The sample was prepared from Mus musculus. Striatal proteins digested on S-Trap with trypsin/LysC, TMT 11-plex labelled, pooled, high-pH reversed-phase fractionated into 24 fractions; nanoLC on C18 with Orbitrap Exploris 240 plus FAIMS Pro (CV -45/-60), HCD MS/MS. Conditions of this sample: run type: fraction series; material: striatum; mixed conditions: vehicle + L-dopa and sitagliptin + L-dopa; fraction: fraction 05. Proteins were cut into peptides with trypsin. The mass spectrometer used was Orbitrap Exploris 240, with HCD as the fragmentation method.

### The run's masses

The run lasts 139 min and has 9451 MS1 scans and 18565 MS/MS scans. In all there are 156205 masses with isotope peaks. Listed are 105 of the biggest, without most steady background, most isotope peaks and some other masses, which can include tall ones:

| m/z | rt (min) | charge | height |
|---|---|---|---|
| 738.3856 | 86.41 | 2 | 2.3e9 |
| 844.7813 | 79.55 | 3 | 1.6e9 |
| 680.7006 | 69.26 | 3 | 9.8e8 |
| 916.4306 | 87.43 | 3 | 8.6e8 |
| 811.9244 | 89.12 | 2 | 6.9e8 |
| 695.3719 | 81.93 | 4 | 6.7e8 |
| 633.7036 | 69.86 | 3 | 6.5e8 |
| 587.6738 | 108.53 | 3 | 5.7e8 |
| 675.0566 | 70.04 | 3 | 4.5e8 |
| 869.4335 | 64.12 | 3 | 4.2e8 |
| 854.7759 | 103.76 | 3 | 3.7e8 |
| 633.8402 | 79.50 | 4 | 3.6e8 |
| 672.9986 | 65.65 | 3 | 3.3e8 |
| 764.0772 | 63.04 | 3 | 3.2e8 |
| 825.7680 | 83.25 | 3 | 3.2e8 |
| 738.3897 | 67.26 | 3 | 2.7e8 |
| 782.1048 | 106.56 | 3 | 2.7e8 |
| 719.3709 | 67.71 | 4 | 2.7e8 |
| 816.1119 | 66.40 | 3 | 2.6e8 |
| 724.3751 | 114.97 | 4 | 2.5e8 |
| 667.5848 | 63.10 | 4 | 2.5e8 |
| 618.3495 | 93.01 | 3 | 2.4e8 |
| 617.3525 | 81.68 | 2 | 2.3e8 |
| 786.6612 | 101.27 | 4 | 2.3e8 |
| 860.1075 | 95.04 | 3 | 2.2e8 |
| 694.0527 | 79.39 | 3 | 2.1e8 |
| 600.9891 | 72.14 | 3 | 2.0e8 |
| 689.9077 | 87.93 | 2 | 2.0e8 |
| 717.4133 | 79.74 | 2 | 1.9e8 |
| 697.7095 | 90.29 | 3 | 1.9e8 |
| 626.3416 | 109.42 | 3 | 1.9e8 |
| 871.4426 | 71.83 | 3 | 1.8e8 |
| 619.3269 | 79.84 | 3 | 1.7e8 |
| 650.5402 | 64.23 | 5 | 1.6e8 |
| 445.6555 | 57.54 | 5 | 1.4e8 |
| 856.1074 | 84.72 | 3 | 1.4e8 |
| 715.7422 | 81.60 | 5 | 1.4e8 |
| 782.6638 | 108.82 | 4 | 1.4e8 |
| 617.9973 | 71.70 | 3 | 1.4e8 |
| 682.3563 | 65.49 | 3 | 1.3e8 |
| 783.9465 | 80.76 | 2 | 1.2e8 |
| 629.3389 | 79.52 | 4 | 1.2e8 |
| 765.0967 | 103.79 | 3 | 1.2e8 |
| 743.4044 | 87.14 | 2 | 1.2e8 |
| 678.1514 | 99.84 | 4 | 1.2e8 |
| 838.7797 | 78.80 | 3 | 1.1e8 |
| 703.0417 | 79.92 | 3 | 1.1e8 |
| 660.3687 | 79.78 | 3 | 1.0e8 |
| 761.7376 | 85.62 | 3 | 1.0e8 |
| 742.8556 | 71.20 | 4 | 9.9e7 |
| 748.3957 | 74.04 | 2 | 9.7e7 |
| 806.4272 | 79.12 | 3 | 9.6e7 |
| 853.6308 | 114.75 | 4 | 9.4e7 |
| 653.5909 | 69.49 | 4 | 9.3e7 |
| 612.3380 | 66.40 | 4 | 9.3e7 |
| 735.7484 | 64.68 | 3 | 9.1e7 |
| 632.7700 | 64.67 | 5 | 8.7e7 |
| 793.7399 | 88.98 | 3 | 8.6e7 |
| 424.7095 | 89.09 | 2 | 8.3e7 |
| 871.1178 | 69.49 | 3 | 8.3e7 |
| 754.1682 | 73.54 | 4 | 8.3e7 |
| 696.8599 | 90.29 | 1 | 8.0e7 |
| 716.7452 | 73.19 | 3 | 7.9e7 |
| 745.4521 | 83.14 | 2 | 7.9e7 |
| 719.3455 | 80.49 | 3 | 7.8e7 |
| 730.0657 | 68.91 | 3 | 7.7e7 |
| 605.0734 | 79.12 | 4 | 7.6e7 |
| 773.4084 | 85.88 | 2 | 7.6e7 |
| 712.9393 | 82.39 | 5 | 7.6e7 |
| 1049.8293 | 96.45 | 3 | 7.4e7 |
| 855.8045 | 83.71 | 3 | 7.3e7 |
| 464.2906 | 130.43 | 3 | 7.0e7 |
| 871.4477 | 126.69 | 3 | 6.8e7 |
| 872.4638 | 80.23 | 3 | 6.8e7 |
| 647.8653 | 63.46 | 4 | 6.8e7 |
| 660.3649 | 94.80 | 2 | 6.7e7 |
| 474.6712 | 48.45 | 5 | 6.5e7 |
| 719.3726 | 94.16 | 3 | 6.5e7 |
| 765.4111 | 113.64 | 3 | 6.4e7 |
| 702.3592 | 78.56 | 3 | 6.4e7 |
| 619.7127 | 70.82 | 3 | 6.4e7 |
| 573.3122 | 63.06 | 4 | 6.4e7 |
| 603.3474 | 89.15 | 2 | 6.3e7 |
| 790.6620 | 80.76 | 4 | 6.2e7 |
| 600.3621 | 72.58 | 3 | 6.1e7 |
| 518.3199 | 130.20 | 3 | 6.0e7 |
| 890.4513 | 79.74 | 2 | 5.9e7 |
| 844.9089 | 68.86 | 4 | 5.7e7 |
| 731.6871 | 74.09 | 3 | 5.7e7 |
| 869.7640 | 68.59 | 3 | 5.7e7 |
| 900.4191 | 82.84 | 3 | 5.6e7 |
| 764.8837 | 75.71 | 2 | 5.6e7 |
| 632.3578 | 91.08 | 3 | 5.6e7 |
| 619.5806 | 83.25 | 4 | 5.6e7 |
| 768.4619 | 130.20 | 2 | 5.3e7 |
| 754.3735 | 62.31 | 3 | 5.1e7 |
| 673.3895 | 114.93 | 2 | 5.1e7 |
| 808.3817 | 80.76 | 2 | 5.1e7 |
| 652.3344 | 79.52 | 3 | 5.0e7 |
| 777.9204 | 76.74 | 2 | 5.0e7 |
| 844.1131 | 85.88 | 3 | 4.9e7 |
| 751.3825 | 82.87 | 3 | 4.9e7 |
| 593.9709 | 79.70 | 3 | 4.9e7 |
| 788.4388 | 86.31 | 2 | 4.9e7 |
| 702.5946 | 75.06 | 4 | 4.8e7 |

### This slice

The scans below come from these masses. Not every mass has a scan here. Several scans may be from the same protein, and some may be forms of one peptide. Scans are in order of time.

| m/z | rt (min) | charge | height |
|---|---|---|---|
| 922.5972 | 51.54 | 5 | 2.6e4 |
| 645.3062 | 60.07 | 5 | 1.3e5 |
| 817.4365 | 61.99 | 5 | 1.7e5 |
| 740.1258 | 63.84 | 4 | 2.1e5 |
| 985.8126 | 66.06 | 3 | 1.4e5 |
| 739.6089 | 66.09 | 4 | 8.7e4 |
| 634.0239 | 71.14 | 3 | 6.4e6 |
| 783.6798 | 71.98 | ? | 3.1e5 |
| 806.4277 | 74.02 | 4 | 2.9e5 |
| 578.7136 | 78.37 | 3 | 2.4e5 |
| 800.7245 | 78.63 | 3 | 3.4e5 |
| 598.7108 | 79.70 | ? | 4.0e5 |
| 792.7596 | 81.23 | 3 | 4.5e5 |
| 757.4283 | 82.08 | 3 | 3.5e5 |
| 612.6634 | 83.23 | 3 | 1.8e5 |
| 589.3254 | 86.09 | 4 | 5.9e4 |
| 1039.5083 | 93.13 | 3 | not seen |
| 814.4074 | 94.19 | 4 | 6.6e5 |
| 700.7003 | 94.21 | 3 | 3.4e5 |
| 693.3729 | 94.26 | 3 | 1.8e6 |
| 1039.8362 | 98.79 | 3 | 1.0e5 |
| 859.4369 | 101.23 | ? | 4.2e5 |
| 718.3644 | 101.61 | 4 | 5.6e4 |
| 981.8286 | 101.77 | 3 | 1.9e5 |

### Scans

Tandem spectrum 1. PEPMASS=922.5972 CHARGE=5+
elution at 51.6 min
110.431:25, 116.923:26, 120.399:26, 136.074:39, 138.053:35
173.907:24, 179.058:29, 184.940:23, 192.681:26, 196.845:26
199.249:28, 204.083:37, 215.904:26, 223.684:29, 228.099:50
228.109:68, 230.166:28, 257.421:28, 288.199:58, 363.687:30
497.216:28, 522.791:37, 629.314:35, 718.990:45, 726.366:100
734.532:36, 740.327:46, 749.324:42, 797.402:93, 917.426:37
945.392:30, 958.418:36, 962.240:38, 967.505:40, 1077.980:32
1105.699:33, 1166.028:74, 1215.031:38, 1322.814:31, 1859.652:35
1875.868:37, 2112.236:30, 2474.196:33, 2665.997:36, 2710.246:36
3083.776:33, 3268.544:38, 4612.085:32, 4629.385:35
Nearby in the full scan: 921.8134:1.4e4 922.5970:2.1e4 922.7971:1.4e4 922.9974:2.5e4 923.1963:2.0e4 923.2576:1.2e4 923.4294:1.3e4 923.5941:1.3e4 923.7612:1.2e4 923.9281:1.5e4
Fragment annotation:
288.199 → y2 +LR
629.314 → y5 +PED
726.366 → y6 +P
363.687 → y6^2
797.402 → y7 +A
967.505 → y9 +AV
958.418 → b14^2
749.324 → b17^3 +GLC(+57.02)
945.392 → b22^3
136.074 → Imm-Y
230.166 → tag ion
Best hit: (+229.16)-RC(+57.02)LNAC(+57.02)SGRGHC(+57.02)QEGLC(+57.02)IC(+57.02)EEGYQGPDC(+57.02)SAVAPPEDLR selected as M+1
Confidence: 0.60

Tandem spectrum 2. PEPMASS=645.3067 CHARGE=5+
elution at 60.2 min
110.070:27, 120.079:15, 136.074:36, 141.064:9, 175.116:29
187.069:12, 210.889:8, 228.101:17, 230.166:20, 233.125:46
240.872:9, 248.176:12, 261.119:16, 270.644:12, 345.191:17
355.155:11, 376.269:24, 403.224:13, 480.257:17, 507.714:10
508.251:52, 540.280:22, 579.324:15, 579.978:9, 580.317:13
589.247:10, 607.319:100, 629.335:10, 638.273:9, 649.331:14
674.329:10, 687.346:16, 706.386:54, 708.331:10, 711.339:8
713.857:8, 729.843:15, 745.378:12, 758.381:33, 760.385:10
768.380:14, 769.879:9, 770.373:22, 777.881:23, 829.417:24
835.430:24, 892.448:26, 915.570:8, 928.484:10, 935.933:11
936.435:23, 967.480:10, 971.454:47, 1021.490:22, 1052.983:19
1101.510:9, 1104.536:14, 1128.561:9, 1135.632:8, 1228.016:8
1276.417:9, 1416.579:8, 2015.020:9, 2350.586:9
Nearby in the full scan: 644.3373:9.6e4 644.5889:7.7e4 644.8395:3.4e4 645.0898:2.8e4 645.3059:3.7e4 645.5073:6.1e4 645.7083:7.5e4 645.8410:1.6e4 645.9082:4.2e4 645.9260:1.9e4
Fragment annotation:
175.116 → y1 +R
403.224 → y3 +LD
540.280 → y4 +H
270.644 → y4^2
687.346 → y5 +F
758.381 → y6 +A
829.417 → y7 +A
928.484 → y8 +V
1128.561 → y10 +AE
768.380 → y13^2 +RHN
935.933 → y16^2 +GYD
971.454 → y17^2 +A
1052.983 → y18^2 +Y
1101.510 → y19^2 +P
345.191 → b1 +(+229.16)-D
508.251 → b2 +Y
607.319 → b3 +V
706.386 → b4 +V
835.430 → b5 +E
892.448 → b6 +G
1021.490 → b7 +E
480.257 → a2
579.324 → a3
187.069 → internal EG
233.125 → internal PY-CO
261.119 → internal PY
110.070 → Imm-H
120.079 → Imm-F
136.074 → Imm-Y
230.166 → tag ion
936.435 → y16^2 isotope
Best hit: (+229.16)-DYVVEGEPYAGYDRHNAEVAAFHLDR
Confidence: 0.99

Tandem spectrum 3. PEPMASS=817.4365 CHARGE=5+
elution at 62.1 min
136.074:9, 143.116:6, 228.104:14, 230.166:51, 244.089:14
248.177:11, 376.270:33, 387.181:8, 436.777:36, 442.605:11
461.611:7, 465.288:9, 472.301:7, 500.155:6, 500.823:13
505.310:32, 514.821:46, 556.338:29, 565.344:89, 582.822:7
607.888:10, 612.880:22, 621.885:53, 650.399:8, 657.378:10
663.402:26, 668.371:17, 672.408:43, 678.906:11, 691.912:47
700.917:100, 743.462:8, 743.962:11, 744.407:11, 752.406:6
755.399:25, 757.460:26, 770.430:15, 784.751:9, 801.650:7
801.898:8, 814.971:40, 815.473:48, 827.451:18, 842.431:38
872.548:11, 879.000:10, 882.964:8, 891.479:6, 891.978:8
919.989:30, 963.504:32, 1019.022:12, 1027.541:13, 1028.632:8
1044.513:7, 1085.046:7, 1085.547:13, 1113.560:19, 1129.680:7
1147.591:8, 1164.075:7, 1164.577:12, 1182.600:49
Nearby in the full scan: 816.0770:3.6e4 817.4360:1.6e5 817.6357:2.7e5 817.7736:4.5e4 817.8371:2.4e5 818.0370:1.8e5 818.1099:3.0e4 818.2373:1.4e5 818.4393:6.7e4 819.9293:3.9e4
Fragment annotation:
376.270 → y1 +K(+229.16)
505.310 → y2 +E
668.371 → y3 +Y
755.399 → y4 +S
842.431 → y5 +S
1085.547 → y8 +GSV
1182.600 → y9 +P
770.430 → y10^2 +K(+229.16)
827.451 → y11^2 +N
891.479 → y12^2 +Q
919.989 → y13^2 +G
963.504 → y14^2 +S
1027.541 → y15^2 +Q
1085.046 → y16^2 +D
1113.560 → y17^2 +G
1164.075 → y18^2 +T
872.548 → b4
436.777 → b4^2
465.288 → b5^2 +G
1028.632 → b6 +V
514.821 → b6^2
1129.680 → b7 +T
565.344 → b7^2
621.885 → b8^2 +L
672.408 → b9^2 +T
700.917 → b10^2 +G
757.460 → b11^2 +I
814.971 → b12^2 +N(+0.98)
879.000 → b13^2 +Q
882.964 → y12-NH3^2
1019.022 → y15-NH3^2
556.338 → b7-H2O^2
612.880 → b8-H2O^2
663.402 → b9-H2O^2
691.912 → b10-H2O^2
244.089 → internal N(+0.98)Q
387.181 → internal TGIN(+0.98)
472.301 → internal NK(+229.16)
657.378 → internal GQNK(+229.16)
136.074 → Imm-Y
230.166 → tag ion
815.473 → b12^2 isotope
891.978 → y12^2 isotope
1164.577 → y18^2 isotope
Best hit: (+229.16)-K(+229.16)AVDGVTLTGIN(+0.98)QTGDQSGQNK(+229.16)PGSVSSYEK(+229.16)
Confidence: 0.85

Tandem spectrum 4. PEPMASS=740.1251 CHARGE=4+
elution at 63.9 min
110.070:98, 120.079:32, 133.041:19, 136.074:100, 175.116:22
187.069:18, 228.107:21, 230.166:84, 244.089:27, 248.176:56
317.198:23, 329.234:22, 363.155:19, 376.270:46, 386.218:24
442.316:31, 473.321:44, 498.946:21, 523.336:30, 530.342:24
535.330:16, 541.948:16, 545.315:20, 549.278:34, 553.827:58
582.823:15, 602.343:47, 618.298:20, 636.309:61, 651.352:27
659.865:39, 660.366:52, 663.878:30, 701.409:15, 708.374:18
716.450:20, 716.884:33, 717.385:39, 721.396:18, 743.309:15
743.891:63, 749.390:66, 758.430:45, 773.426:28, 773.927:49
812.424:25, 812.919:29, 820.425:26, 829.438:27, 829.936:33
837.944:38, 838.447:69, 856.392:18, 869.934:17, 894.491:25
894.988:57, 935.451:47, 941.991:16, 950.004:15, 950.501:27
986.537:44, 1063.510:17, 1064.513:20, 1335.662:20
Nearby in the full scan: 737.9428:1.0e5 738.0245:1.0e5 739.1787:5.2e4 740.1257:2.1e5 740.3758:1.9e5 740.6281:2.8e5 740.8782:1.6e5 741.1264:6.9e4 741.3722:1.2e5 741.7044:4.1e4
Fragment annotation:
376.270 → y1 +K(+229.16)
473.321 → y2 +P
535.330 → y7^2
663.878 → y9^2 +QE
743.891 → y10^2 +C(+57.02)
812.424 → y11^2 +H
541.948 → y11^3
869.934 → y12^2 +D
329.234 → b1 +(+229.16)-V
442.316 → b2 +I
602.343 → b3 +C(+57.02)
701.409 → b4 +V
758.430 → b5 +G
110.070 → Imm-H
133.041 → Imm-C(cam)
136.074 → Imm-Y
230.166 → tag ion
812.919 → y11^2 isotope
Best hit: (+229.16)-VIC(+57.02)VGLNYADHC(+57.02)QEQNVRVPK(+229.16)
Confidence: 0.90

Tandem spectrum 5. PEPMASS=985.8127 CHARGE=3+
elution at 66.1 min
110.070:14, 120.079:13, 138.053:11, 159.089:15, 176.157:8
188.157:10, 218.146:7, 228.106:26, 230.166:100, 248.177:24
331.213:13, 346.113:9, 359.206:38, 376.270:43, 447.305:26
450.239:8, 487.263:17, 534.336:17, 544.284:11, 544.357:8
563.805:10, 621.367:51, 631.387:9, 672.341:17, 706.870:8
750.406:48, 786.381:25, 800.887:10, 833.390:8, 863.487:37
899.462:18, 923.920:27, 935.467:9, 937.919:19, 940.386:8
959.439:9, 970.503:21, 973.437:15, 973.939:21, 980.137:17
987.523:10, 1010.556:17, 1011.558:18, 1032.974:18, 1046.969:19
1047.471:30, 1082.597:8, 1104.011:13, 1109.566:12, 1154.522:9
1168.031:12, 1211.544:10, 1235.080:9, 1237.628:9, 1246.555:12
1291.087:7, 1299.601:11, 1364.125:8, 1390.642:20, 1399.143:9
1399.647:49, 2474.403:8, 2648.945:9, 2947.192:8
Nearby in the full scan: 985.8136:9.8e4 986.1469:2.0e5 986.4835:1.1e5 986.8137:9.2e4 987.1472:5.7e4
Fragment annotation:
376.270 → y1 +K(+229.16)
447.305 → y2 +A
534.336 → y3 +S
621.367 → y4 +S
750.406 → y5 +E
863.487 → y6 +L
1010.556 → y7 +F
1235.080 → y19^2
359.206 → b1 +(+229.16)-E
487.263 → b2 +Q
544.284 → b3 +G
672.341 → b4 +Q
786.381 → b5 +N
899.462 → b6 +L
970.503 → b7 +A
563.805 → b8^2 +R
800.887 → b11^2 +QWC(+57.02)
937.919 → b13^2 +NC(+57.02)
973.437 → b14^2 +A
1046.969 → b15^2 +F
1168.031 → b17^2 +LE
1211.544 → b18^2 +S
1109.566 → b8-NH3
1237.628 → b9-NH3
1246.555 → b19-NH3^2
331.213 → a1
980.137 → parent-NH3^3
346.113 → internal NC(+57.02)A
120.079 → Imm-F
159.089 → Imm-W
230.166 → tag ion
973.939 → b14^2 isotope
1011.558 → y7 isotope
1047.471 → b15^2 isotope
Best hit: (+229.16)-EQGQNLARQWC(+57.02)NC(+57.02)AFLESSAK(+229.16)
Confidence: 0.99

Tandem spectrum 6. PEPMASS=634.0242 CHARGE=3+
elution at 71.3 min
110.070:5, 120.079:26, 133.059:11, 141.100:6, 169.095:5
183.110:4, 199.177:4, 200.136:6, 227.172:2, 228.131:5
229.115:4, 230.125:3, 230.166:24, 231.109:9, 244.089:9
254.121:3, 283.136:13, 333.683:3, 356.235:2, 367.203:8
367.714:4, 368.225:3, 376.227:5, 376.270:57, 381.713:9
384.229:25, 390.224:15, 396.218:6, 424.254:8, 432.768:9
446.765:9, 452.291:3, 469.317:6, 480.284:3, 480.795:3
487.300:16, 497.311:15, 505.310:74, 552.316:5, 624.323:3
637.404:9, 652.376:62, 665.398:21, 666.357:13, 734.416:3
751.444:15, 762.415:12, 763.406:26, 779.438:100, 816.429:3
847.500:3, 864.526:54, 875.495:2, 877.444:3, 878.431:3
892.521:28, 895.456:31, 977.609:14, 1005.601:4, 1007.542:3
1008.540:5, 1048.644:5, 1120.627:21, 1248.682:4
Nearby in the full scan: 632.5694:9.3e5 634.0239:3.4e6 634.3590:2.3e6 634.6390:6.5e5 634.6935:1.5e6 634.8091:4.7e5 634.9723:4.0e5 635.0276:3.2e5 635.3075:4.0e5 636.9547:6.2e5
Fragment annotation:
376.270 → y1 +K(+229.16)
505.310 → y2 +E
652.376 → y3 +F
895.456 → y5 +DQ
1008.540 → y6 +L
228.131 → b2 +IN
384.229 → b3 +R
497.311 → b4 +L
665.398 → b6 +PA
779.438 → b7 +N
390.224 → b7^2
892.521 → b8 +L
446.765 → b8^2
1005.601 → b9 +L
1120.627 → b10 +D
1248.682 → b11 +Q
487.300 → y2-H2O
763.406 → y4-NH3
877.444 → y5-H2O
878.431 → y5-NH3
367.203 → b3-NH3
480.284 → b4-NH3
762.415 → b7-NH3
381.713 → b7-NH3^2
875.495 → b8-NH3
200.136 → a2
356.235 → a3
469.317 → a4
637.404 → a6
751.444 → a7
864.526 → a8
977.609 → a9
141.100 → internal PA-CO
169.095 → internal PA
199.177 → internal LL-CO
227.172 → internal LL
229.115 → internal LD
244.089 → internal DQ
283.136 → internal PAN
396.218 → internal LPAN
624.323 → internal PANLLD
120.079 → Imm-F
230.166 → tag ion
Best hit: INRLPANLLDQFEK(+229.16)
Confidence: 0.99

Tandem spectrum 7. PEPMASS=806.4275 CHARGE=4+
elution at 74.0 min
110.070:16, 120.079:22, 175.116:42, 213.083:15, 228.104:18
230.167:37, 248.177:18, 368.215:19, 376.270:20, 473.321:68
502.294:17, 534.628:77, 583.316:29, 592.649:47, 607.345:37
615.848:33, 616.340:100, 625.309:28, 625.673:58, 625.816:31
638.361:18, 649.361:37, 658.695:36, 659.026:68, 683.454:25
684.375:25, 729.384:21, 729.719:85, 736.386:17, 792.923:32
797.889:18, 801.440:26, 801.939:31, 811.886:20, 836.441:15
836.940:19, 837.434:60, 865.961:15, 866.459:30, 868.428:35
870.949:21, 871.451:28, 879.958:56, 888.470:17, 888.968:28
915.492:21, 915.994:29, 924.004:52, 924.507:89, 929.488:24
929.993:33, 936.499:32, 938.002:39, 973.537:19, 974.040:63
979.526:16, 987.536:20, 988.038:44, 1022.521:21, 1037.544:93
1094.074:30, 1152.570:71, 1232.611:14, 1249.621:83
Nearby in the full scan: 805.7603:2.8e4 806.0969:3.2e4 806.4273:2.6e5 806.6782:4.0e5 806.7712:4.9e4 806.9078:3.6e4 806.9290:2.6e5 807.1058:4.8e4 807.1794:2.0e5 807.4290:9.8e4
Fragment annotation:
175.116 → y1 +R
607.345 → y5
736.386 → y6 +E
837.434 → y7 +T
936.499 → y8 +V
1037.544 → y9 +T
1152.570 → y10 +N(+0.98)
1249.621 → y11 +P
625.309 → y11^2
368.215 → b4^2
801.440 → b12^2
534.628 → b12^3
888.470 → b14^2 +SS
592.649 → b14^3
938.002 → b15^2 +V
625.673 → b15^3
987.536 → b16^2 +V
658.695 → b16^3
729.384 → b18^3 +PN(+0.98)
792.923 → b12-NH3^2
836.441 → b13-NH3^2
879.958 → b14-NH3^2
929.488 → b15-NH3^2
213.083 → internal PN(+0.98)
120.079 → Imm-F
230.167 → tag ion
625.816 → y11^2 isotope
659.026 → b16^3 isotope
801.939 → b12^2 isotope
836.940 → b13-NH3^2 isotope
888.968 → b14^2 isotope
929.993 → b15-NH3^2 isotope
988.038 → b16^2 isotope
Best hit: (+229.16)-VSYRPTQVGRLDSSVVPN(+0.98)TVTEFAITR
Confidence: 0.90

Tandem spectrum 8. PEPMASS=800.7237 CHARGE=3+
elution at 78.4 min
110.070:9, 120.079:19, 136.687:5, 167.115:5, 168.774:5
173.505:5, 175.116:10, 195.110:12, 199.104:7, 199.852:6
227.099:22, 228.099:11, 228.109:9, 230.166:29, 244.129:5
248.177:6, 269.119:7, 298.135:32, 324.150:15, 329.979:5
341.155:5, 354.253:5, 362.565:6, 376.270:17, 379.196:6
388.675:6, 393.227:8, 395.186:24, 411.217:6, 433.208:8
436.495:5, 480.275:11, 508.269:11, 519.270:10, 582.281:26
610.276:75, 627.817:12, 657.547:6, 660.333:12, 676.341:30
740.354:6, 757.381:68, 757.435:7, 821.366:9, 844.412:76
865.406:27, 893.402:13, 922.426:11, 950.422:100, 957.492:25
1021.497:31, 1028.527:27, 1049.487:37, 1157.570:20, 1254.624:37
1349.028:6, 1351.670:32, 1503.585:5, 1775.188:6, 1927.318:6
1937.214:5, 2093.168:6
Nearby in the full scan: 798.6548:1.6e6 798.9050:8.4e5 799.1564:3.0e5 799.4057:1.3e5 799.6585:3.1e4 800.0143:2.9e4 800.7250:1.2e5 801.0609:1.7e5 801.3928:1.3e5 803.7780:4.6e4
Fragment annotation:
175.116 → y1 +R
660.333 → y6
757.381 → y7 +P
379.196 → y7^2
844.412 → y8 +S
957.492 → y9 +I
1028.527 → y10 +A
1157.570 → y11 +E
1254.624 → y12 +P
627.817 → y12^2
1351.670 → y13 +P
676.341 → y13^2
393.227 → b1 +(+229.16)-Y
610.276 → b3 +GC(+57.02)
893.402 → b5 +PW
950.422 → b6 +G
1049.487 → b7 +V
740.354 → y7-NH3
582.281 → a3
865.406 → a5
922.426 → a6
1021.497 → a7
167.115 → internal PP-CO
195.110 → internal PP
199.104 → internal PE-CO
227.099 → internal PE
269.119 → internal PGN
298.135 → internal PEA
324.150 → internal PPE
341.155 → internal PWG
395.186 → internal PPEA
411.217 → internal PEAI
508.269 → internal PPEAI
230.166 → tag ion
Best hit: (+229.16)-YGC(+57.02)PWGVPPEAISPGNVQSR
Confidence: 0.99

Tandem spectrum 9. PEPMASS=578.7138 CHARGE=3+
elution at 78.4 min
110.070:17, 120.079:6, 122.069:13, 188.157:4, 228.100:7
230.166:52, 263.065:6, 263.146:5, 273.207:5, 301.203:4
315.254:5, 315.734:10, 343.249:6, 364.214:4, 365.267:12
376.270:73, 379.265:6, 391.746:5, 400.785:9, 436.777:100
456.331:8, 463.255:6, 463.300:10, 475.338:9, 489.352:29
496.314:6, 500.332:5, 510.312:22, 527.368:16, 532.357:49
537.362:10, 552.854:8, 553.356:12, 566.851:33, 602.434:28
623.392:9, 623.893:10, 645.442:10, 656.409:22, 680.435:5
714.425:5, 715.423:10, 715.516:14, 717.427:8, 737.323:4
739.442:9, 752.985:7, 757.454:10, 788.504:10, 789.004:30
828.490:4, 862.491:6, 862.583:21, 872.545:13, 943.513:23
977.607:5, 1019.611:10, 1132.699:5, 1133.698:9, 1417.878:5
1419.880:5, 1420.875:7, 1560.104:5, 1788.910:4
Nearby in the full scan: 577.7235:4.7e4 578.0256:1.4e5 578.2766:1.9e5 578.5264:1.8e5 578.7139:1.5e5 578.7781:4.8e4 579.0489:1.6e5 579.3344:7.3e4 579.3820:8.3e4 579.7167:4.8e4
Fragment annotation:
376.270 → y1 +K(+229.16)
489.352 → y2 +L
602.434 → y3 +L
715.516 → y4 +I
862.583 → y5 +F
977.607 → y6 +D
301.203 → b1 +(+229.16)-A
379.265 → b3^2 +K(+229.16)V
872.545 → b4 +D
436.777 → b4^2
1019.611 → b5 +F
510.312 → b5^2
1132.699 → b6 +I
566.851 → b6^2
623.392 → b7^2 +L
273.207 → a1
120.079 → Imm-F
230.166 → tag ion
623.893 → b7^2 isotope
Best hit: (+229.16)-AK(+229.16)VDFILLK(+229.16)
Confidence: 0.99

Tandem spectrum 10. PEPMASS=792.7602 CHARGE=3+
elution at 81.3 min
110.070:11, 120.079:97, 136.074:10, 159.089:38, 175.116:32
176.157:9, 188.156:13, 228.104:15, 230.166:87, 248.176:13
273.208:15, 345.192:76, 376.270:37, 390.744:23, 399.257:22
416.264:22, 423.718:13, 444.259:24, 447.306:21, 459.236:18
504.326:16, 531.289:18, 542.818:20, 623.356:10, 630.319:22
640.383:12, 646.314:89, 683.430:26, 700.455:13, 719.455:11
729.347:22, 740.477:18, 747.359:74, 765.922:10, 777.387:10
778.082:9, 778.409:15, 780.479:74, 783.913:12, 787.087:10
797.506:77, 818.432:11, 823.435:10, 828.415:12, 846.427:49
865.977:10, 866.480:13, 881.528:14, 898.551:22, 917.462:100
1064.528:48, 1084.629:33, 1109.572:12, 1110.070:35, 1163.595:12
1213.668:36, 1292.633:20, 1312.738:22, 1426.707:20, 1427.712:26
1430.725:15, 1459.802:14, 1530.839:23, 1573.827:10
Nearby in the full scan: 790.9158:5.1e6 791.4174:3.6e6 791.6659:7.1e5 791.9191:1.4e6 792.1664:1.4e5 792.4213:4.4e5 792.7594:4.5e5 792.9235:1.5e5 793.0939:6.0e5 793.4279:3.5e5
Fragment annotation:
376.270 → y1 +K(+229.16)
447.306 → y2 +A
700.455 → y4 +PR
797.506 → y5 +P
399.257 → y5^2
898.551 → y6 +T
1084.629 → y7 +W
542.818 → y7^2
1213.668 → y8 +E
1312.738 → y9 +V
1459.802 → y10 +F
1530.839 → y11 +A
765.922 → y11^2
865.977 → y13^2 +TV
345.192 → b1 +(+229.16)-D
444.259 → b2 +V
531.289 → b3 +S
646.314 → b4 +D
747.359 → b5 +T
846.427 → b6 +V
917.462 → b7 +A
1064.528 → b8 +F
1163.595 → b9 +V
1292.633 → b10 +E
683.430 → y4-NH3
780.479 → y5-NH3
390.744 → y5-NH3^2
881.528 → y6-NH3
729.347 → b5-H2O
828.415 → b6-H2O
416.264 → a2
818.432 → a6
787.087 → parent-NH3^3
120.079 → Imm-F
159.089 → Imm-W
230.166 → tag ion
866.480 → y13^2 isotope
Best hit: (+229.16)-DVSDTVAFVEWTPPRAK(+229.16)
Confidence: 0.99

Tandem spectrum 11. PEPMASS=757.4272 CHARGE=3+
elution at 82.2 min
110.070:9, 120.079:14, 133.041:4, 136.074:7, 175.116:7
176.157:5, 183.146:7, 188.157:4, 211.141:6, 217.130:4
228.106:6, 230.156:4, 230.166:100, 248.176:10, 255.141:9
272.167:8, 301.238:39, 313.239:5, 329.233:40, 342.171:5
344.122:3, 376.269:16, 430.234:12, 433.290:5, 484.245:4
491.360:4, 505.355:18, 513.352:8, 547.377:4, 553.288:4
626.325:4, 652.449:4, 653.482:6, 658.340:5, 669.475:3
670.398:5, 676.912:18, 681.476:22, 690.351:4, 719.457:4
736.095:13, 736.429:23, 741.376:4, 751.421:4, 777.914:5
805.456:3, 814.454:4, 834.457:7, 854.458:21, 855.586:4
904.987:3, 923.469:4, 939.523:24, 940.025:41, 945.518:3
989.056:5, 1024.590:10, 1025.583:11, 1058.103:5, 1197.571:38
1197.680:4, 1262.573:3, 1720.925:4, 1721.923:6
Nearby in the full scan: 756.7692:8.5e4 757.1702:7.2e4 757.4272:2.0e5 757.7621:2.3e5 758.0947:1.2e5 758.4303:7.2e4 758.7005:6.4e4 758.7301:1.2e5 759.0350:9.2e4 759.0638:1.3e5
Fragment annotation:
175.116 → y1 +R
272.167 → y2 +P
430.234 → y4 +AS
658.340 → y6 +VE
329.233 → b1 +(+229.16)-V
652.449 → b4 +PIL
505.355 → b5^2 +K(+229.16)
676.912 → b8^2 +PMD
255.141 → y2-NH3
342.171 → y3-NH3
741.376 → y7-CH4SO
854.458 → y8-CH4SO
1197.571 → y11-CH4SO
301.238 → a1
736.095 → parent-CH4SO^3
751.421 → parent-H2O^3
344.122 → internal PMD
681.476 → internal PILK(+229.16)
230.166 → tag ion
736.429 → parent-CH4SO^3 isotope
Best hit: (+229.16)-VPILK(+229.16)PMDLM(+15.99)VEASPR
Confidence: 0.95

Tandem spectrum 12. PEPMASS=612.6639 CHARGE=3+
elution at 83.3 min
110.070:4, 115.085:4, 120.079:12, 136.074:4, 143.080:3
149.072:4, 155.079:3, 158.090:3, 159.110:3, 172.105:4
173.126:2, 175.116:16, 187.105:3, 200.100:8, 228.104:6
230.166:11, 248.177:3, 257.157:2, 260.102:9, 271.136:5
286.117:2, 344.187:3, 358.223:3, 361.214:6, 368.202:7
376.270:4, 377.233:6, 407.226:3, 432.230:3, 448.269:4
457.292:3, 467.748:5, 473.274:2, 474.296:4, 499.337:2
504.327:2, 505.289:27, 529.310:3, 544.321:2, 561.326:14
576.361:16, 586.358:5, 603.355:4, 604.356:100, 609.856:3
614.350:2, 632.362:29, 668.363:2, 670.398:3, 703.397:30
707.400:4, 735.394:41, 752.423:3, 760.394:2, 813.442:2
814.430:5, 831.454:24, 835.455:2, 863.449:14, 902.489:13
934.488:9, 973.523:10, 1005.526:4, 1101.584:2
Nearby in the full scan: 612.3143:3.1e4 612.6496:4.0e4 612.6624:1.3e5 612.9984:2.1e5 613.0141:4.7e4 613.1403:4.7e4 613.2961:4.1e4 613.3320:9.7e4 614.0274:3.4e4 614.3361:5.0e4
Fragment annotation:
175.116 → y1 +R
361.214 → y3 +SV
474.296 → y4 +I
561.326 → y5 +S
632.362 → y6 +A
703.397 → y7 +A
831.454 → y8 +Q
902.489 → y9 +A
973.523 → y10 +A
1101.584 → y11 +Q
377.233 → b1 +(+229.16)-F
448.269 → b2 +A
505.289 → b3 +G
604.356 → b4 +V
735.394 → b5 +M
863.449 → b6 +Q
934.488 → b7 +A
1005.526 → b8 +A
158.090 → y1-NH3
257.157 → y2-NH3
344.187 → y3-NH3
172.105 → y3-H2O^2
614.350 → y6-H2O
813.442 → y8-H2O
814.430 → y8-NH3
407.226 → y8-H2O^2
576.361 → a4
707.400 → a5
835.455 → a6
115.085 → internal AA-CO
143.080 → internal AA
159.110 → internal SV-CO
187.105 → internal SV
200.100 → internal QA
260.102 → internal MQ
271.136 → internal QAA
120.079 → Imm-F
230.166 → tag ion
Best hit: (+229.16)-FAGVMQAAQAASISVR
Confidence: 0.99

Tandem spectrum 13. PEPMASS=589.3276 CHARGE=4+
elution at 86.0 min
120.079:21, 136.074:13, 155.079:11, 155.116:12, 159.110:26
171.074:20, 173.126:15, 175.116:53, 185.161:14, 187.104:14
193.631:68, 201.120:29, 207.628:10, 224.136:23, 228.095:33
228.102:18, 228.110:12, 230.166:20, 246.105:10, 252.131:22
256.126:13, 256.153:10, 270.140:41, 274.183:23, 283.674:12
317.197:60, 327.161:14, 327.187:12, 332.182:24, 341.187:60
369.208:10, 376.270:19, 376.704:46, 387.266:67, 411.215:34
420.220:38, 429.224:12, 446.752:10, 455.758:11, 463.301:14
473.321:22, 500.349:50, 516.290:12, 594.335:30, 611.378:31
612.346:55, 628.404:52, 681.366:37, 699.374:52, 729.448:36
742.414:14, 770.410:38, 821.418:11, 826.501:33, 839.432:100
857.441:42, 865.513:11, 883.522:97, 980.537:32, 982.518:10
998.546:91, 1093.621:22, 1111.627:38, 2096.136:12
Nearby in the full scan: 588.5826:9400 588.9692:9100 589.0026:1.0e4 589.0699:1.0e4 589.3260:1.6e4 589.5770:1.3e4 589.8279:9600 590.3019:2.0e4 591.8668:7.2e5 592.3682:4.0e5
Fragment annotation:
175.116 → y1 +R
274.183 → y2 +V
387.266 → y3 +L
500.349 → y4 +I
628.404 → y5 +Q
729.448 → y6 +T
826.501 → y7 +P
883.522 → y8 +G
998.546 → y9 +D
1111.627 → y10 +I
317.197 → b1 +(+229.16)-S
612.346 → b4 +PPT
699.374 → b5 +S
770.410 → b6 +A
857.441 → b7 +S
611.378 → y5-NH3
865.513 → y8-H2O
980.537 → y9-H2O
1093.621 → y10-H2O
594.335 → b4-H2O
681.366 → b5-H2O
839.432 → b7-H2O
742.414 → a6
155.079 → internal GP
159.110 → internal SV-CO
173.126 → internal TV-CO
187.104 → internal SV
201.120 → internal TV
228.095 → internal SAS-H2O
246.105 → internal SAS
256.126 → internal GPT
327.161 → internal PTQ
429.224 → internal TVID
230.166 → tag ion
Best hit: (+229.16)-SPPTSASVSTVIDGPTQILVR
Confidence: 0.99

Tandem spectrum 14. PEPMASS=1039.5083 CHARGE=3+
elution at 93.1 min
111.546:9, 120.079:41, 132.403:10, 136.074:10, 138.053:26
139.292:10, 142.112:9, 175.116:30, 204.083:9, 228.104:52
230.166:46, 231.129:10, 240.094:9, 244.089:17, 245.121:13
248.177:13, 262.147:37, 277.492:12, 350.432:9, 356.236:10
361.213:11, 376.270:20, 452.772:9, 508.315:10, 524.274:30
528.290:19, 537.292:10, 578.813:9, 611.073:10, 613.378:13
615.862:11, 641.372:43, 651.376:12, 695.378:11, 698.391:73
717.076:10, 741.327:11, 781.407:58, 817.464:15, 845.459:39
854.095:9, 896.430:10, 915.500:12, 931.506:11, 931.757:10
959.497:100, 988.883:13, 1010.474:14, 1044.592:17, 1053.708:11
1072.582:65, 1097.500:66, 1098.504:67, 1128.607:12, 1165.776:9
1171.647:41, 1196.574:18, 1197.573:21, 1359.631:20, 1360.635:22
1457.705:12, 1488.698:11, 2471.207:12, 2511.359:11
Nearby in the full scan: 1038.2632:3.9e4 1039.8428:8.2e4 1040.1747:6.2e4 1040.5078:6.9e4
Fragment annotation:
175.116 → y1 +R
262.147 → y2 +S
361.213 → y3 +V
524.274 → y4 +Y
781.407 → y7 +SGI
896.430 → y8 +D
1010.474 → y9 +N
1097.500 → y10 +S
1196.574 → y11 +V
1359.631 → y12 +Y
528.290 → b4
641.372 → b5 +L
698.391 → b6 +G
845.459 → b7 +F
959.497 → b8 +N
1072.582 → b9 +I
1171.647 → b10 +V
245.121 → y2-NH3
613.378 → a5
817.464 → a7
931.506 → a8
1044.592 → a9
244.089 → internal DQ
120.079 → Imm-F
136.074 → Imm-Y
230.166 → tag ion
1098.504 → y10 isotope
1197.573 → y11 isotope
1360.635 → y12 isotope
Best hit: (+229.16)-GPSGLGFNIVGGTDQQYVSNDSGIYVSR
Confidence: 0.99

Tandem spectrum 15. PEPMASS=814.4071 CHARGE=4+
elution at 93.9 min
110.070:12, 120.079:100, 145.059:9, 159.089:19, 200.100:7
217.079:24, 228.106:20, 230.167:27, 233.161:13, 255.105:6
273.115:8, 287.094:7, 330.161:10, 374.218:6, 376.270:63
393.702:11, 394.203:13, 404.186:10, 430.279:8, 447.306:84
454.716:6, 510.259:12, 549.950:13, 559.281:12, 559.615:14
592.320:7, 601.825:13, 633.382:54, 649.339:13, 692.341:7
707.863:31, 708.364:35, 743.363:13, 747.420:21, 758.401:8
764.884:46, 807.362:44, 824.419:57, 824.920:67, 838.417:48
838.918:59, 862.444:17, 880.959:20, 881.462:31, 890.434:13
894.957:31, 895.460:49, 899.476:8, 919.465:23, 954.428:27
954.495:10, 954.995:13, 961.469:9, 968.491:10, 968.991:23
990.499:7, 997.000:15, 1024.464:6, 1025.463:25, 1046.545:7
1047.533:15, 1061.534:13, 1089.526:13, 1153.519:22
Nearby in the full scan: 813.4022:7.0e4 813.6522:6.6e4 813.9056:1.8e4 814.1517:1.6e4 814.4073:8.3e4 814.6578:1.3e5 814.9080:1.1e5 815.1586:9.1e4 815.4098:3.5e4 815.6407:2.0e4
Fragment annotation:
376.270 → y1 +K(+229.16)
447.306 → y2 +A
633.382 → y3 +W
747.420 → y4 +N
862.444 → y5 +N(+0.98)
919.465 → y6 +G
990.499 → y7 +A
1047.533 → y8 +G
374.218 → b2 +(+229.16)-SG
592.320 → b4 +AF
649.339 → b5 +G
393.702 → b6^2 +H
899.476 → b7 +L
1046.545 → b8 +F
601.825 → b9^2 +R
707.863 → b11^2 +PD
764.884 → b12^2 +N
510.259 → b12^3
838.417 → b13^2 +F
559.281 → b13^3
894.957 → b14^2 +I
968.491 → b15^2 +F
997.000 → b16^2 +G
430.279 → y2-NH3
881.462 → b7-H2O
145.059 → internal SG
255.105 → internal GQS-H2O
273.115 → internal GQS
287.094 → internal GN(+0.98)N
110.070 → Imm-H
120.079 → Imm-F
159.089 → Imm-W
230.167 → tag ion
559.615 → b13^3 isotope
708.364 → b11^2 isotope
838.918 → b13^2 isotope
895.460 → b14^2 isotope
968.991 → b15^2 isotope
Best hit: (+229.16)-SGAFGHLFRPDNFIFGQSGAGN(+0.98)NWAK(+229.16)
Confidence: 0.80
Other possibilities: (+229.16)-SGAFGHLFRPDNFIFGQSGAGNN(+0.98)WAK(+229.16) (prob. 0.10)
The fragments leave the site open.

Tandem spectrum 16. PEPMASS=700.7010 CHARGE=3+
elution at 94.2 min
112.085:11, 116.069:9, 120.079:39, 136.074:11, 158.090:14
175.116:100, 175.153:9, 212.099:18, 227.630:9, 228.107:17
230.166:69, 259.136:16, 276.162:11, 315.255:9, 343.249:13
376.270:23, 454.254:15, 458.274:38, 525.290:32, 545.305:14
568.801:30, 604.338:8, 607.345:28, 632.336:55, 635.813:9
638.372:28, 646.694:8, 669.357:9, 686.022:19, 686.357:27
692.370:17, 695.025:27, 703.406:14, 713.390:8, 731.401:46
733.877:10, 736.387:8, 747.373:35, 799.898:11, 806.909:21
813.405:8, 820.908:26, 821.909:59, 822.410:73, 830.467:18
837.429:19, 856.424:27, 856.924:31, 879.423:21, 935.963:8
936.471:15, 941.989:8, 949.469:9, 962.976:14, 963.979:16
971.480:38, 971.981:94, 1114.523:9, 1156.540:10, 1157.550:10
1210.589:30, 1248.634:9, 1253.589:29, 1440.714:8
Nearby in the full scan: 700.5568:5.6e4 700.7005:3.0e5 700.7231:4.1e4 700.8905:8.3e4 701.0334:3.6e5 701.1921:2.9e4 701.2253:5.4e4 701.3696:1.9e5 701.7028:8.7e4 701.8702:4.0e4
Fragment annotation:
175.116 → y1 +R
276.162 → y2 +T
607.345 → y5 +FAI
635.813 → y11^2
821.909 → y15^2
879.423 → y16^2 +D
343.249 → b1 +(+229.16)-L
458.274 → b2 +D
545.305 → b3 +S
632.336 → b4 +S
731.401 → b5 +V
830.467 → b6 +V
158.090 → y1-NH3
259.136 → y2-NH3
1156.540 → y10-NH3
1253.589 → y11-NH3
713.390 → b5-H2O
315.255 → a1
604.338 → a4
703.406 → a5
695.025 → parent-NH3^3
112.085 → Imm-R-NH3
120.079 → Imm-F
230.166 → tag ion
822.410 → y15^2 isotope
1157.550 → y10-NH3 isotope
Best hit: (+229.16)-LDSSVVPNTVTEFAITR + a sodium ion in place of a proton (+21.982 Da) (site open)
Confidence: 0.90

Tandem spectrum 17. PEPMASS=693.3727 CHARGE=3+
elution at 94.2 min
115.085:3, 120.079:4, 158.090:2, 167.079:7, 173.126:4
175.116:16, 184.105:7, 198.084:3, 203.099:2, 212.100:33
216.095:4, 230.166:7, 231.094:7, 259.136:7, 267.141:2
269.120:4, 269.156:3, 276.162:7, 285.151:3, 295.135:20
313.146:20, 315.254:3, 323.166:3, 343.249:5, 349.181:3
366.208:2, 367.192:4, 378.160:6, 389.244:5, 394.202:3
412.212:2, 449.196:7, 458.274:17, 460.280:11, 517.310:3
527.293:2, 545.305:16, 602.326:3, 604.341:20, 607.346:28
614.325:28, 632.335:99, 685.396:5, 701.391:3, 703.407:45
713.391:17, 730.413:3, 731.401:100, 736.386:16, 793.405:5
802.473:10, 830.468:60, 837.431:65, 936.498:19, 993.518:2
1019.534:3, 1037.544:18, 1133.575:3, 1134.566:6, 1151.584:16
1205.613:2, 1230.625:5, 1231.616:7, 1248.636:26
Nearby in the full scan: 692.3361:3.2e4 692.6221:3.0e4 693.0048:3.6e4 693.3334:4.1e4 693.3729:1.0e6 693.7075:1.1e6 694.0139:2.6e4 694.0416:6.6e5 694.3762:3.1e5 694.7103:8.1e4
Compared with scan 16, this peptide measures about 21.98 Da lighter. Shared peaks include that scan's b2, b3, b4, b5, b6, y1, y2 and y5.
Fragment annotation:
175.116 → y1 +R
276.162 → y2 +T
389.244 → y3 +I
460.280 → y4 +A
607.346 → y5 +F
736.386 → y6 +E
837.431 → y7 +T
936.498 → y8 +V
1037.544 → y9 +T
1151.584 → y10 +N
1248.636 → y11 +P
343.249 → b1 +(+229.16)-L
458.274 → b2 +D
545.305 → b3 +S
632.335 → b4 +S
731.401 → b5 +V
830.468 → b6 +V
158.090 → y1-NH3
259.136 → y2-NH3
1019.534 → y9-H2O
1133.575 → y10-H2O
1134.566 → y10-NH3
1230.625 → y11-H2O
1231.616 → y11-NH3
527.293 → b3-H2O
614.325 → b4-H2O
713.391 → b5-H2O
315.254 → a1
517.310 → a3
604.341 → a4
703.407 → a5
802.473 → a6
184.105 → internal PN-CO
198.084 → internal NT-H2O
203.099 → internal TE-CO
212.100 → internal PN
216.095 → internal NT
231.094 → internal TE
295.135 → internal PNT-H2O
313.146 → internal PNT
378.160 → internal TEF
412.212 → internal VPNT
449.196 → internal TEFA
120.079 → Imm-F
230.166 → tag ion
Best hit: (+229.16)-LDSSVVPNTVTEFAITR
Confidence: 0.99

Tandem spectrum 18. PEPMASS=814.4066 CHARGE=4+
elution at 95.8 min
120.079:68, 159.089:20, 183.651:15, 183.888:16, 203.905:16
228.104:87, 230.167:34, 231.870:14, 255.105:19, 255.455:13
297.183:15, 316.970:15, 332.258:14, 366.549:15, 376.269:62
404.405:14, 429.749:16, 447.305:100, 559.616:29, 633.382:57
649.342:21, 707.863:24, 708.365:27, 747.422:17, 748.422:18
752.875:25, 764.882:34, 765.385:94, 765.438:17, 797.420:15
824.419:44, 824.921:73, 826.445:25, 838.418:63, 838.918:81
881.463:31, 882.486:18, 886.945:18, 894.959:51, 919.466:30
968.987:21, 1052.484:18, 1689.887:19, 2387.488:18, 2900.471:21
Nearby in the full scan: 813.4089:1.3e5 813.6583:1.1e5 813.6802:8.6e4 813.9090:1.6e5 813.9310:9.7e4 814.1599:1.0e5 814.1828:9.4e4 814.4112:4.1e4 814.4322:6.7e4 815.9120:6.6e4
Fragment annotation:
376.269 → y1 +K(+229.16)
447.305 → y2 +A
633.382 → y3 +W
747.422 → y4 +N
919.466 → y6 +GN(+0.98)
649.342 → b5
707.863 → b11^2
764.882 → b12^2 +N
838.418 → b13^2 +F
894.959 → b14^2 +I
881.463 → b7-H2O
120.079 → Imm-F
159.089 → Imm-W
230.167 → tag ion
708.365 → b11^2 isotope
838.918 → b13^2 isotope
Best hit: (+229.16)-SGAFGHLFRPDNFIFGQSGAGN(+0.98)NWAK(+229.16)
Confidence: 0.30
Other possibilities: (+229.16)-SGAFGHLFRPDNFIFGQSGAGNN(+0.98)WAK(+229.16) (prob. 0.10)
The fragments leave the site open.

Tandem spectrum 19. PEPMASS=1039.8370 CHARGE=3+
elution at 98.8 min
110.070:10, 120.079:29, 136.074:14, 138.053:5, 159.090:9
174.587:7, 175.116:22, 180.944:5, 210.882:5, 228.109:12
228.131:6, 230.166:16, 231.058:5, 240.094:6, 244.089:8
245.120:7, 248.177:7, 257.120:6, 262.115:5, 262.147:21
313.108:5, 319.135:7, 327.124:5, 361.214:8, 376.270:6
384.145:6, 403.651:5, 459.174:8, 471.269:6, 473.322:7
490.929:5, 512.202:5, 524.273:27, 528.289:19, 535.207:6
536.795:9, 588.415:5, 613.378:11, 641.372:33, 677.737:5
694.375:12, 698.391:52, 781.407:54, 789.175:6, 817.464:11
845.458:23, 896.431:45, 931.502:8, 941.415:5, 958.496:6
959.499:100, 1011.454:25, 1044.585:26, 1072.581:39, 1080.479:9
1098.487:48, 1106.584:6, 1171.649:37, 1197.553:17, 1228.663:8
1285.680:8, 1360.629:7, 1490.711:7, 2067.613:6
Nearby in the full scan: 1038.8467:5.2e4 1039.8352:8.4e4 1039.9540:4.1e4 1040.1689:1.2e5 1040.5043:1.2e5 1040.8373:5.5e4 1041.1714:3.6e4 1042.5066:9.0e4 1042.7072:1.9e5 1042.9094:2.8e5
Compared with scan 14, this peptide measures about 0.99 Da heavier. Shared peaks include scan 14's b9, b10, y1, y2, y3, y4, y7 and y8. Moved by the same mass: that scan's y9 to 1011.454, y10 to 1098.487, y11 to 1197.553.
Fragment annotation:
175.116 → y1 +R
262.147 → y2 +S
361.214 → y3 +V
524.273 → y4 +Y
694.375 → y6 +GI
781.407 → y7 +S
896.431 → y8 +D
1011.454 → y9 +N(+0.98)
1098.487 → y10 +S
1197.553 → y11 +V
471.269 → b3 +(+229.16)-GPS
528.289 → b4 +G
641.372 → b5 +L
698.391 → b6 +G
845.458 → b7 +F
959.499 → b8 +N
1072.581 → b9 +I
1171.649 → b10 +V
1228.663 → b11 +G
1285.680 → b12 +G
245.120 → y2-NH3
1080.479 → y10-H2O
613.378 → a5
817.464 → a7
931.502 → a8
1044.585 → a9
228.131 → internal NI
231.058 → internal N(+0.98)D
244.089 → internal DQ
257.120 → internal QQ
262.115 → internal FN
319.135 → internal GFN
535.207 → internal DQQY
120.079 → Imm-F
136.074 → Imm-Y
230.166 → tag ion
Best hit: (+229.16)-GPSGLGFNIVGGTDQQYVSN(+0.98)DSGIYVSR
Confidence: 0.99

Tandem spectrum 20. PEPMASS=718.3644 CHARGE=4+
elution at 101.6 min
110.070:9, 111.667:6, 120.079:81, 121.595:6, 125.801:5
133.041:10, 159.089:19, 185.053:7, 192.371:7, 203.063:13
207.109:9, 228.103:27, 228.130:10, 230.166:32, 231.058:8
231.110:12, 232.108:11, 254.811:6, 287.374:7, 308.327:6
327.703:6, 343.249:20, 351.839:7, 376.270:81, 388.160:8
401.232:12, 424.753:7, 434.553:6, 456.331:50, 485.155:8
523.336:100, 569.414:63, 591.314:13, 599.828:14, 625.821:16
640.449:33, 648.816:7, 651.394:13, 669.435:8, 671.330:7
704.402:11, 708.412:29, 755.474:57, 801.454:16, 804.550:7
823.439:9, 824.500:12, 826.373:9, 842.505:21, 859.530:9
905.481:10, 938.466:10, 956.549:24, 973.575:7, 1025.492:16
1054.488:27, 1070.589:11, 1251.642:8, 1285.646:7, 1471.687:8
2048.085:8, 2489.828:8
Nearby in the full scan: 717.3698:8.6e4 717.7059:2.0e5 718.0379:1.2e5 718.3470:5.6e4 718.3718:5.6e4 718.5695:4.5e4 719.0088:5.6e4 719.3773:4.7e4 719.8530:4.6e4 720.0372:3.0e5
Fragment annotation:
376.270 → y1 +K(+229.16)
523.336 → y2 +F
651.394 → y3 +Q
708.412 → y4 +G
823.439 → y5 +D
938.466 → y6 +N(+0.98)
1025.492 → y7 +S
1285.646 → y9 +IF
343.249 → b1 +(+229.16)-I
456.331 → b2 +L
569.414 → b3 +I
640.449 → b4 +A
755.474 → b5 +D
842.505 → b6 +S
956.549 → b7 +N
1070.589 → b8 +N
824.500 → b6-H2O
185.053 → internal DS-H2O
203.063 → internal DS
228.130 → internal VQ
231.058 → internal N(+0.98)D
388.160 → internal QC(+57.02)V
120.079 → Imm-F
133.041 → Imm-C(cam)
230.166 → tag ion
Best hit: (+229.16)-ILIADSNNQC(+57.02)VQIFSN(+0.98)DGQFK(+229.16)
Confidence: 0.99

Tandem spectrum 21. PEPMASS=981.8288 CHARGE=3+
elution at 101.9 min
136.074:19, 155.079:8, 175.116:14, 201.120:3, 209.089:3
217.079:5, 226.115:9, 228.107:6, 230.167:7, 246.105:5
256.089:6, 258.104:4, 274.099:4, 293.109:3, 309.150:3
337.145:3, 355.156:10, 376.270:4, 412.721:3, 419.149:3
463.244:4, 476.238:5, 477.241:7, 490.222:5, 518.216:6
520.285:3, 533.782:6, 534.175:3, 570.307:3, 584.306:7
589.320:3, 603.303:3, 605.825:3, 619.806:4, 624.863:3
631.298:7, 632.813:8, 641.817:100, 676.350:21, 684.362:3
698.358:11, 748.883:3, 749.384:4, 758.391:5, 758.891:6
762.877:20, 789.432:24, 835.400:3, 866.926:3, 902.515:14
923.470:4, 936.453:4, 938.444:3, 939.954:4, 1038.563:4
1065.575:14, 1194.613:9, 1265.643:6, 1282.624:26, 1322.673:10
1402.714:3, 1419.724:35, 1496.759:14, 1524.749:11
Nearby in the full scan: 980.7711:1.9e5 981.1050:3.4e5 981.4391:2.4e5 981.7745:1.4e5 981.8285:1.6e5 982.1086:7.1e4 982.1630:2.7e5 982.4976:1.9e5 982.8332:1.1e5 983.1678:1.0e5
Fragment annotation:
175.116 → y1 +R
476.238 → y4 +TAE
589.320 → y5 +I
676.350 → y6 +S
789.432 → y7 +I
902.515 → y8 +I
1065.575 → y9 +Y
1194.613 → y10 +E
1265.643 → y11 +A
1322.673 → y12 +G
1419.724 → y13 +P
477.241 → b6^2
533.782 → b7^2 +L
584.306 → b8^2 +T
1282.624 → b9 +D
641.817 → b9^2
698.358 → b10^2 +L
1524.749 → b11 +E
762.877 → b11^2
939.954 → b15^2
835.400 → b5-NH3
936.453 → b6-NH3
632.813 → b9-H2O^2
866.926 → b14-NH3^2
1496.759 → a11
155.079 → internal PG
201.120 → internal IS
217.079 → internal TD
226.115 → internal PGA
258.104 → internal GAE
293.109 → internal EY
355.156 → internal EPGA
518.216 → internal PGAEY
631.298 → internal PGAEYI
136.074 → Imm-Y
230.167 → tag ion
Best hit: (+229.16)-DRTSYTLTDLEPGAEYIISITAER
Confidence: 0.99

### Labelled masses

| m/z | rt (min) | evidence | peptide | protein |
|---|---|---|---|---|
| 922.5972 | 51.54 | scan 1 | (+229.16)-RC(+57.02)LNAC(+57.02)SGRGHC(+57.02)QEGLC(+57.02)IC(+57.02)EEGYQGPDC(+57.02)SAVAPPEDLR selected as M+1 (uncertain) | Tnr, if the peptide is right |
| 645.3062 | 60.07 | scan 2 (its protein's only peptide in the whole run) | (+229.16)-DYVVEGEPYAGYDRHNAEVAAFHLDR | Fam20b (rests on one peptide) |
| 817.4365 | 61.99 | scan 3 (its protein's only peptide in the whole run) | (+229.16)-K(+229.16)AVDGVTLTGIN(+0.98)QTGDQSGQNK(+229.16)PGSVSSYEK(+229.16) | a variant or close relative of Pacsin2 (rests on one peptide) |
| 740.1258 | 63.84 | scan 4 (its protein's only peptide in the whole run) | (+229.16)-VIC(+57.02)VGLNYADHC(+57.02)QEQNVRVPK(+229.16) | Fahd2a (rests on one peptide) |
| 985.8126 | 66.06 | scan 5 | (+229.16)-EQGQNLARQWC(+57.02)NC(+57.02)AFLESSAK(+229.16) | Rap1a |
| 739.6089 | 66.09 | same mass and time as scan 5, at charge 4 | (+229.16)-EQGQNLARQWC(+57.02)NC(+57.02)AFLESSAK(+229.16) | Rap1a |
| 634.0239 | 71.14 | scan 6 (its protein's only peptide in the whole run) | INRLPANLLDQFEK(+229.16) | Dlgap4 (rests on one peptide) |
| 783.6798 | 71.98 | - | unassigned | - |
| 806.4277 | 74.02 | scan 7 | (+229.16)-VSYRPTQVGRLDSSVVPN(+0.98)TVTEFAITR | Tnr |
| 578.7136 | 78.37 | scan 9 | (+229.16)-AK(+229.16)VDFILLK(+229.16) | Tnr |
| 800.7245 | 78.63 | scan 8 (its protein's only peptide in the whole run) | (+229.16)-YGC(+57.02)PWGVPPEAISPGNVQSR | Man2a1 (rests on one peptide) |
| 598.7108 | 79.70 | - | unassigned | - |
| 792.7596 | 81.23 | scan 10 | (+229.16)-DVSDTVAFVEWTPPRAK(+229.16) | Tnr |
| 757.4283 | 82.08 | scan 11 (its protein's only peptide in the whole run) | (+229.16)-VPILK(+229.16)PMDLM(+15.99)VEASPR | Ppp2r2d (rests on one peptide) |
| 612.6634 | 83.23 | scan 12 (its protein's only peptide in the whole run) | (+229.16)-FAGVMQAAQAASISVR | Hmgcl (rests on one peptide) |
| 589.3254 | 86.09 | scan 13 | (+229.16)-SPPTSASVSTVIDGPTQILVR | Tnr |
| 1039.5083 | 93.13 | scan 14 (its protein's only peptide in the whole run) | (+229.16)-GPSGLGFNIVGGTDQQYVSNDSGIYVSR | Synj2bp (rests on one peptide) |
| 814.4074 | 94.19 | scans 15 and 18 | (+229.16)-SGAFGHLFRPDNFIFGQSGAGN(+0.98)NWAK(+229.16) (site uncertain) | Tubb3 |
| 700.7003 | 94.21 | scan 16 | (+229.16)-LDSSVVPNTVTEFAITR, carrying a sodium ion in place of a proton (+21.982 Da) at an undetermined site | Tnr |
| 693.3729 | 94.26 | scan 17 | (+229.16)-LDSSVVPNTVTEFAITR | Tnr |
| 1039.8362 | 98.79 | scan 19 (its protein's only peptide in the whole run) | (+229.16)-GPSGLGFNIVGGTDQQYVSN(+0.98)DSGIYVSR | Synj2bp (rests on one peptide) |
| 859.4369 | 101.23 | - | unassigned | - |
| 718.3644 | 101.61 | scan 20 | (+229.16)-ILIADSNNQC(+57.02)VQIFSN(+0.98)DGQFK(+229.16) | Trim2 |
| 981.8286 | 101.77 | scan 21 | (+229.16)-DRTSYTLTDLEPGAEYIISITAER | Tnr |

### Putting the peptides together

- Scans 7, 9, 10, 13, 16, 17 and 21: 6 peptides of Tenascin-R (Tnr, Q8BYI9). These scans cover residues 493-537, 735-758 and 896-922 of its 1358 residues. Scan 1 may belong here too.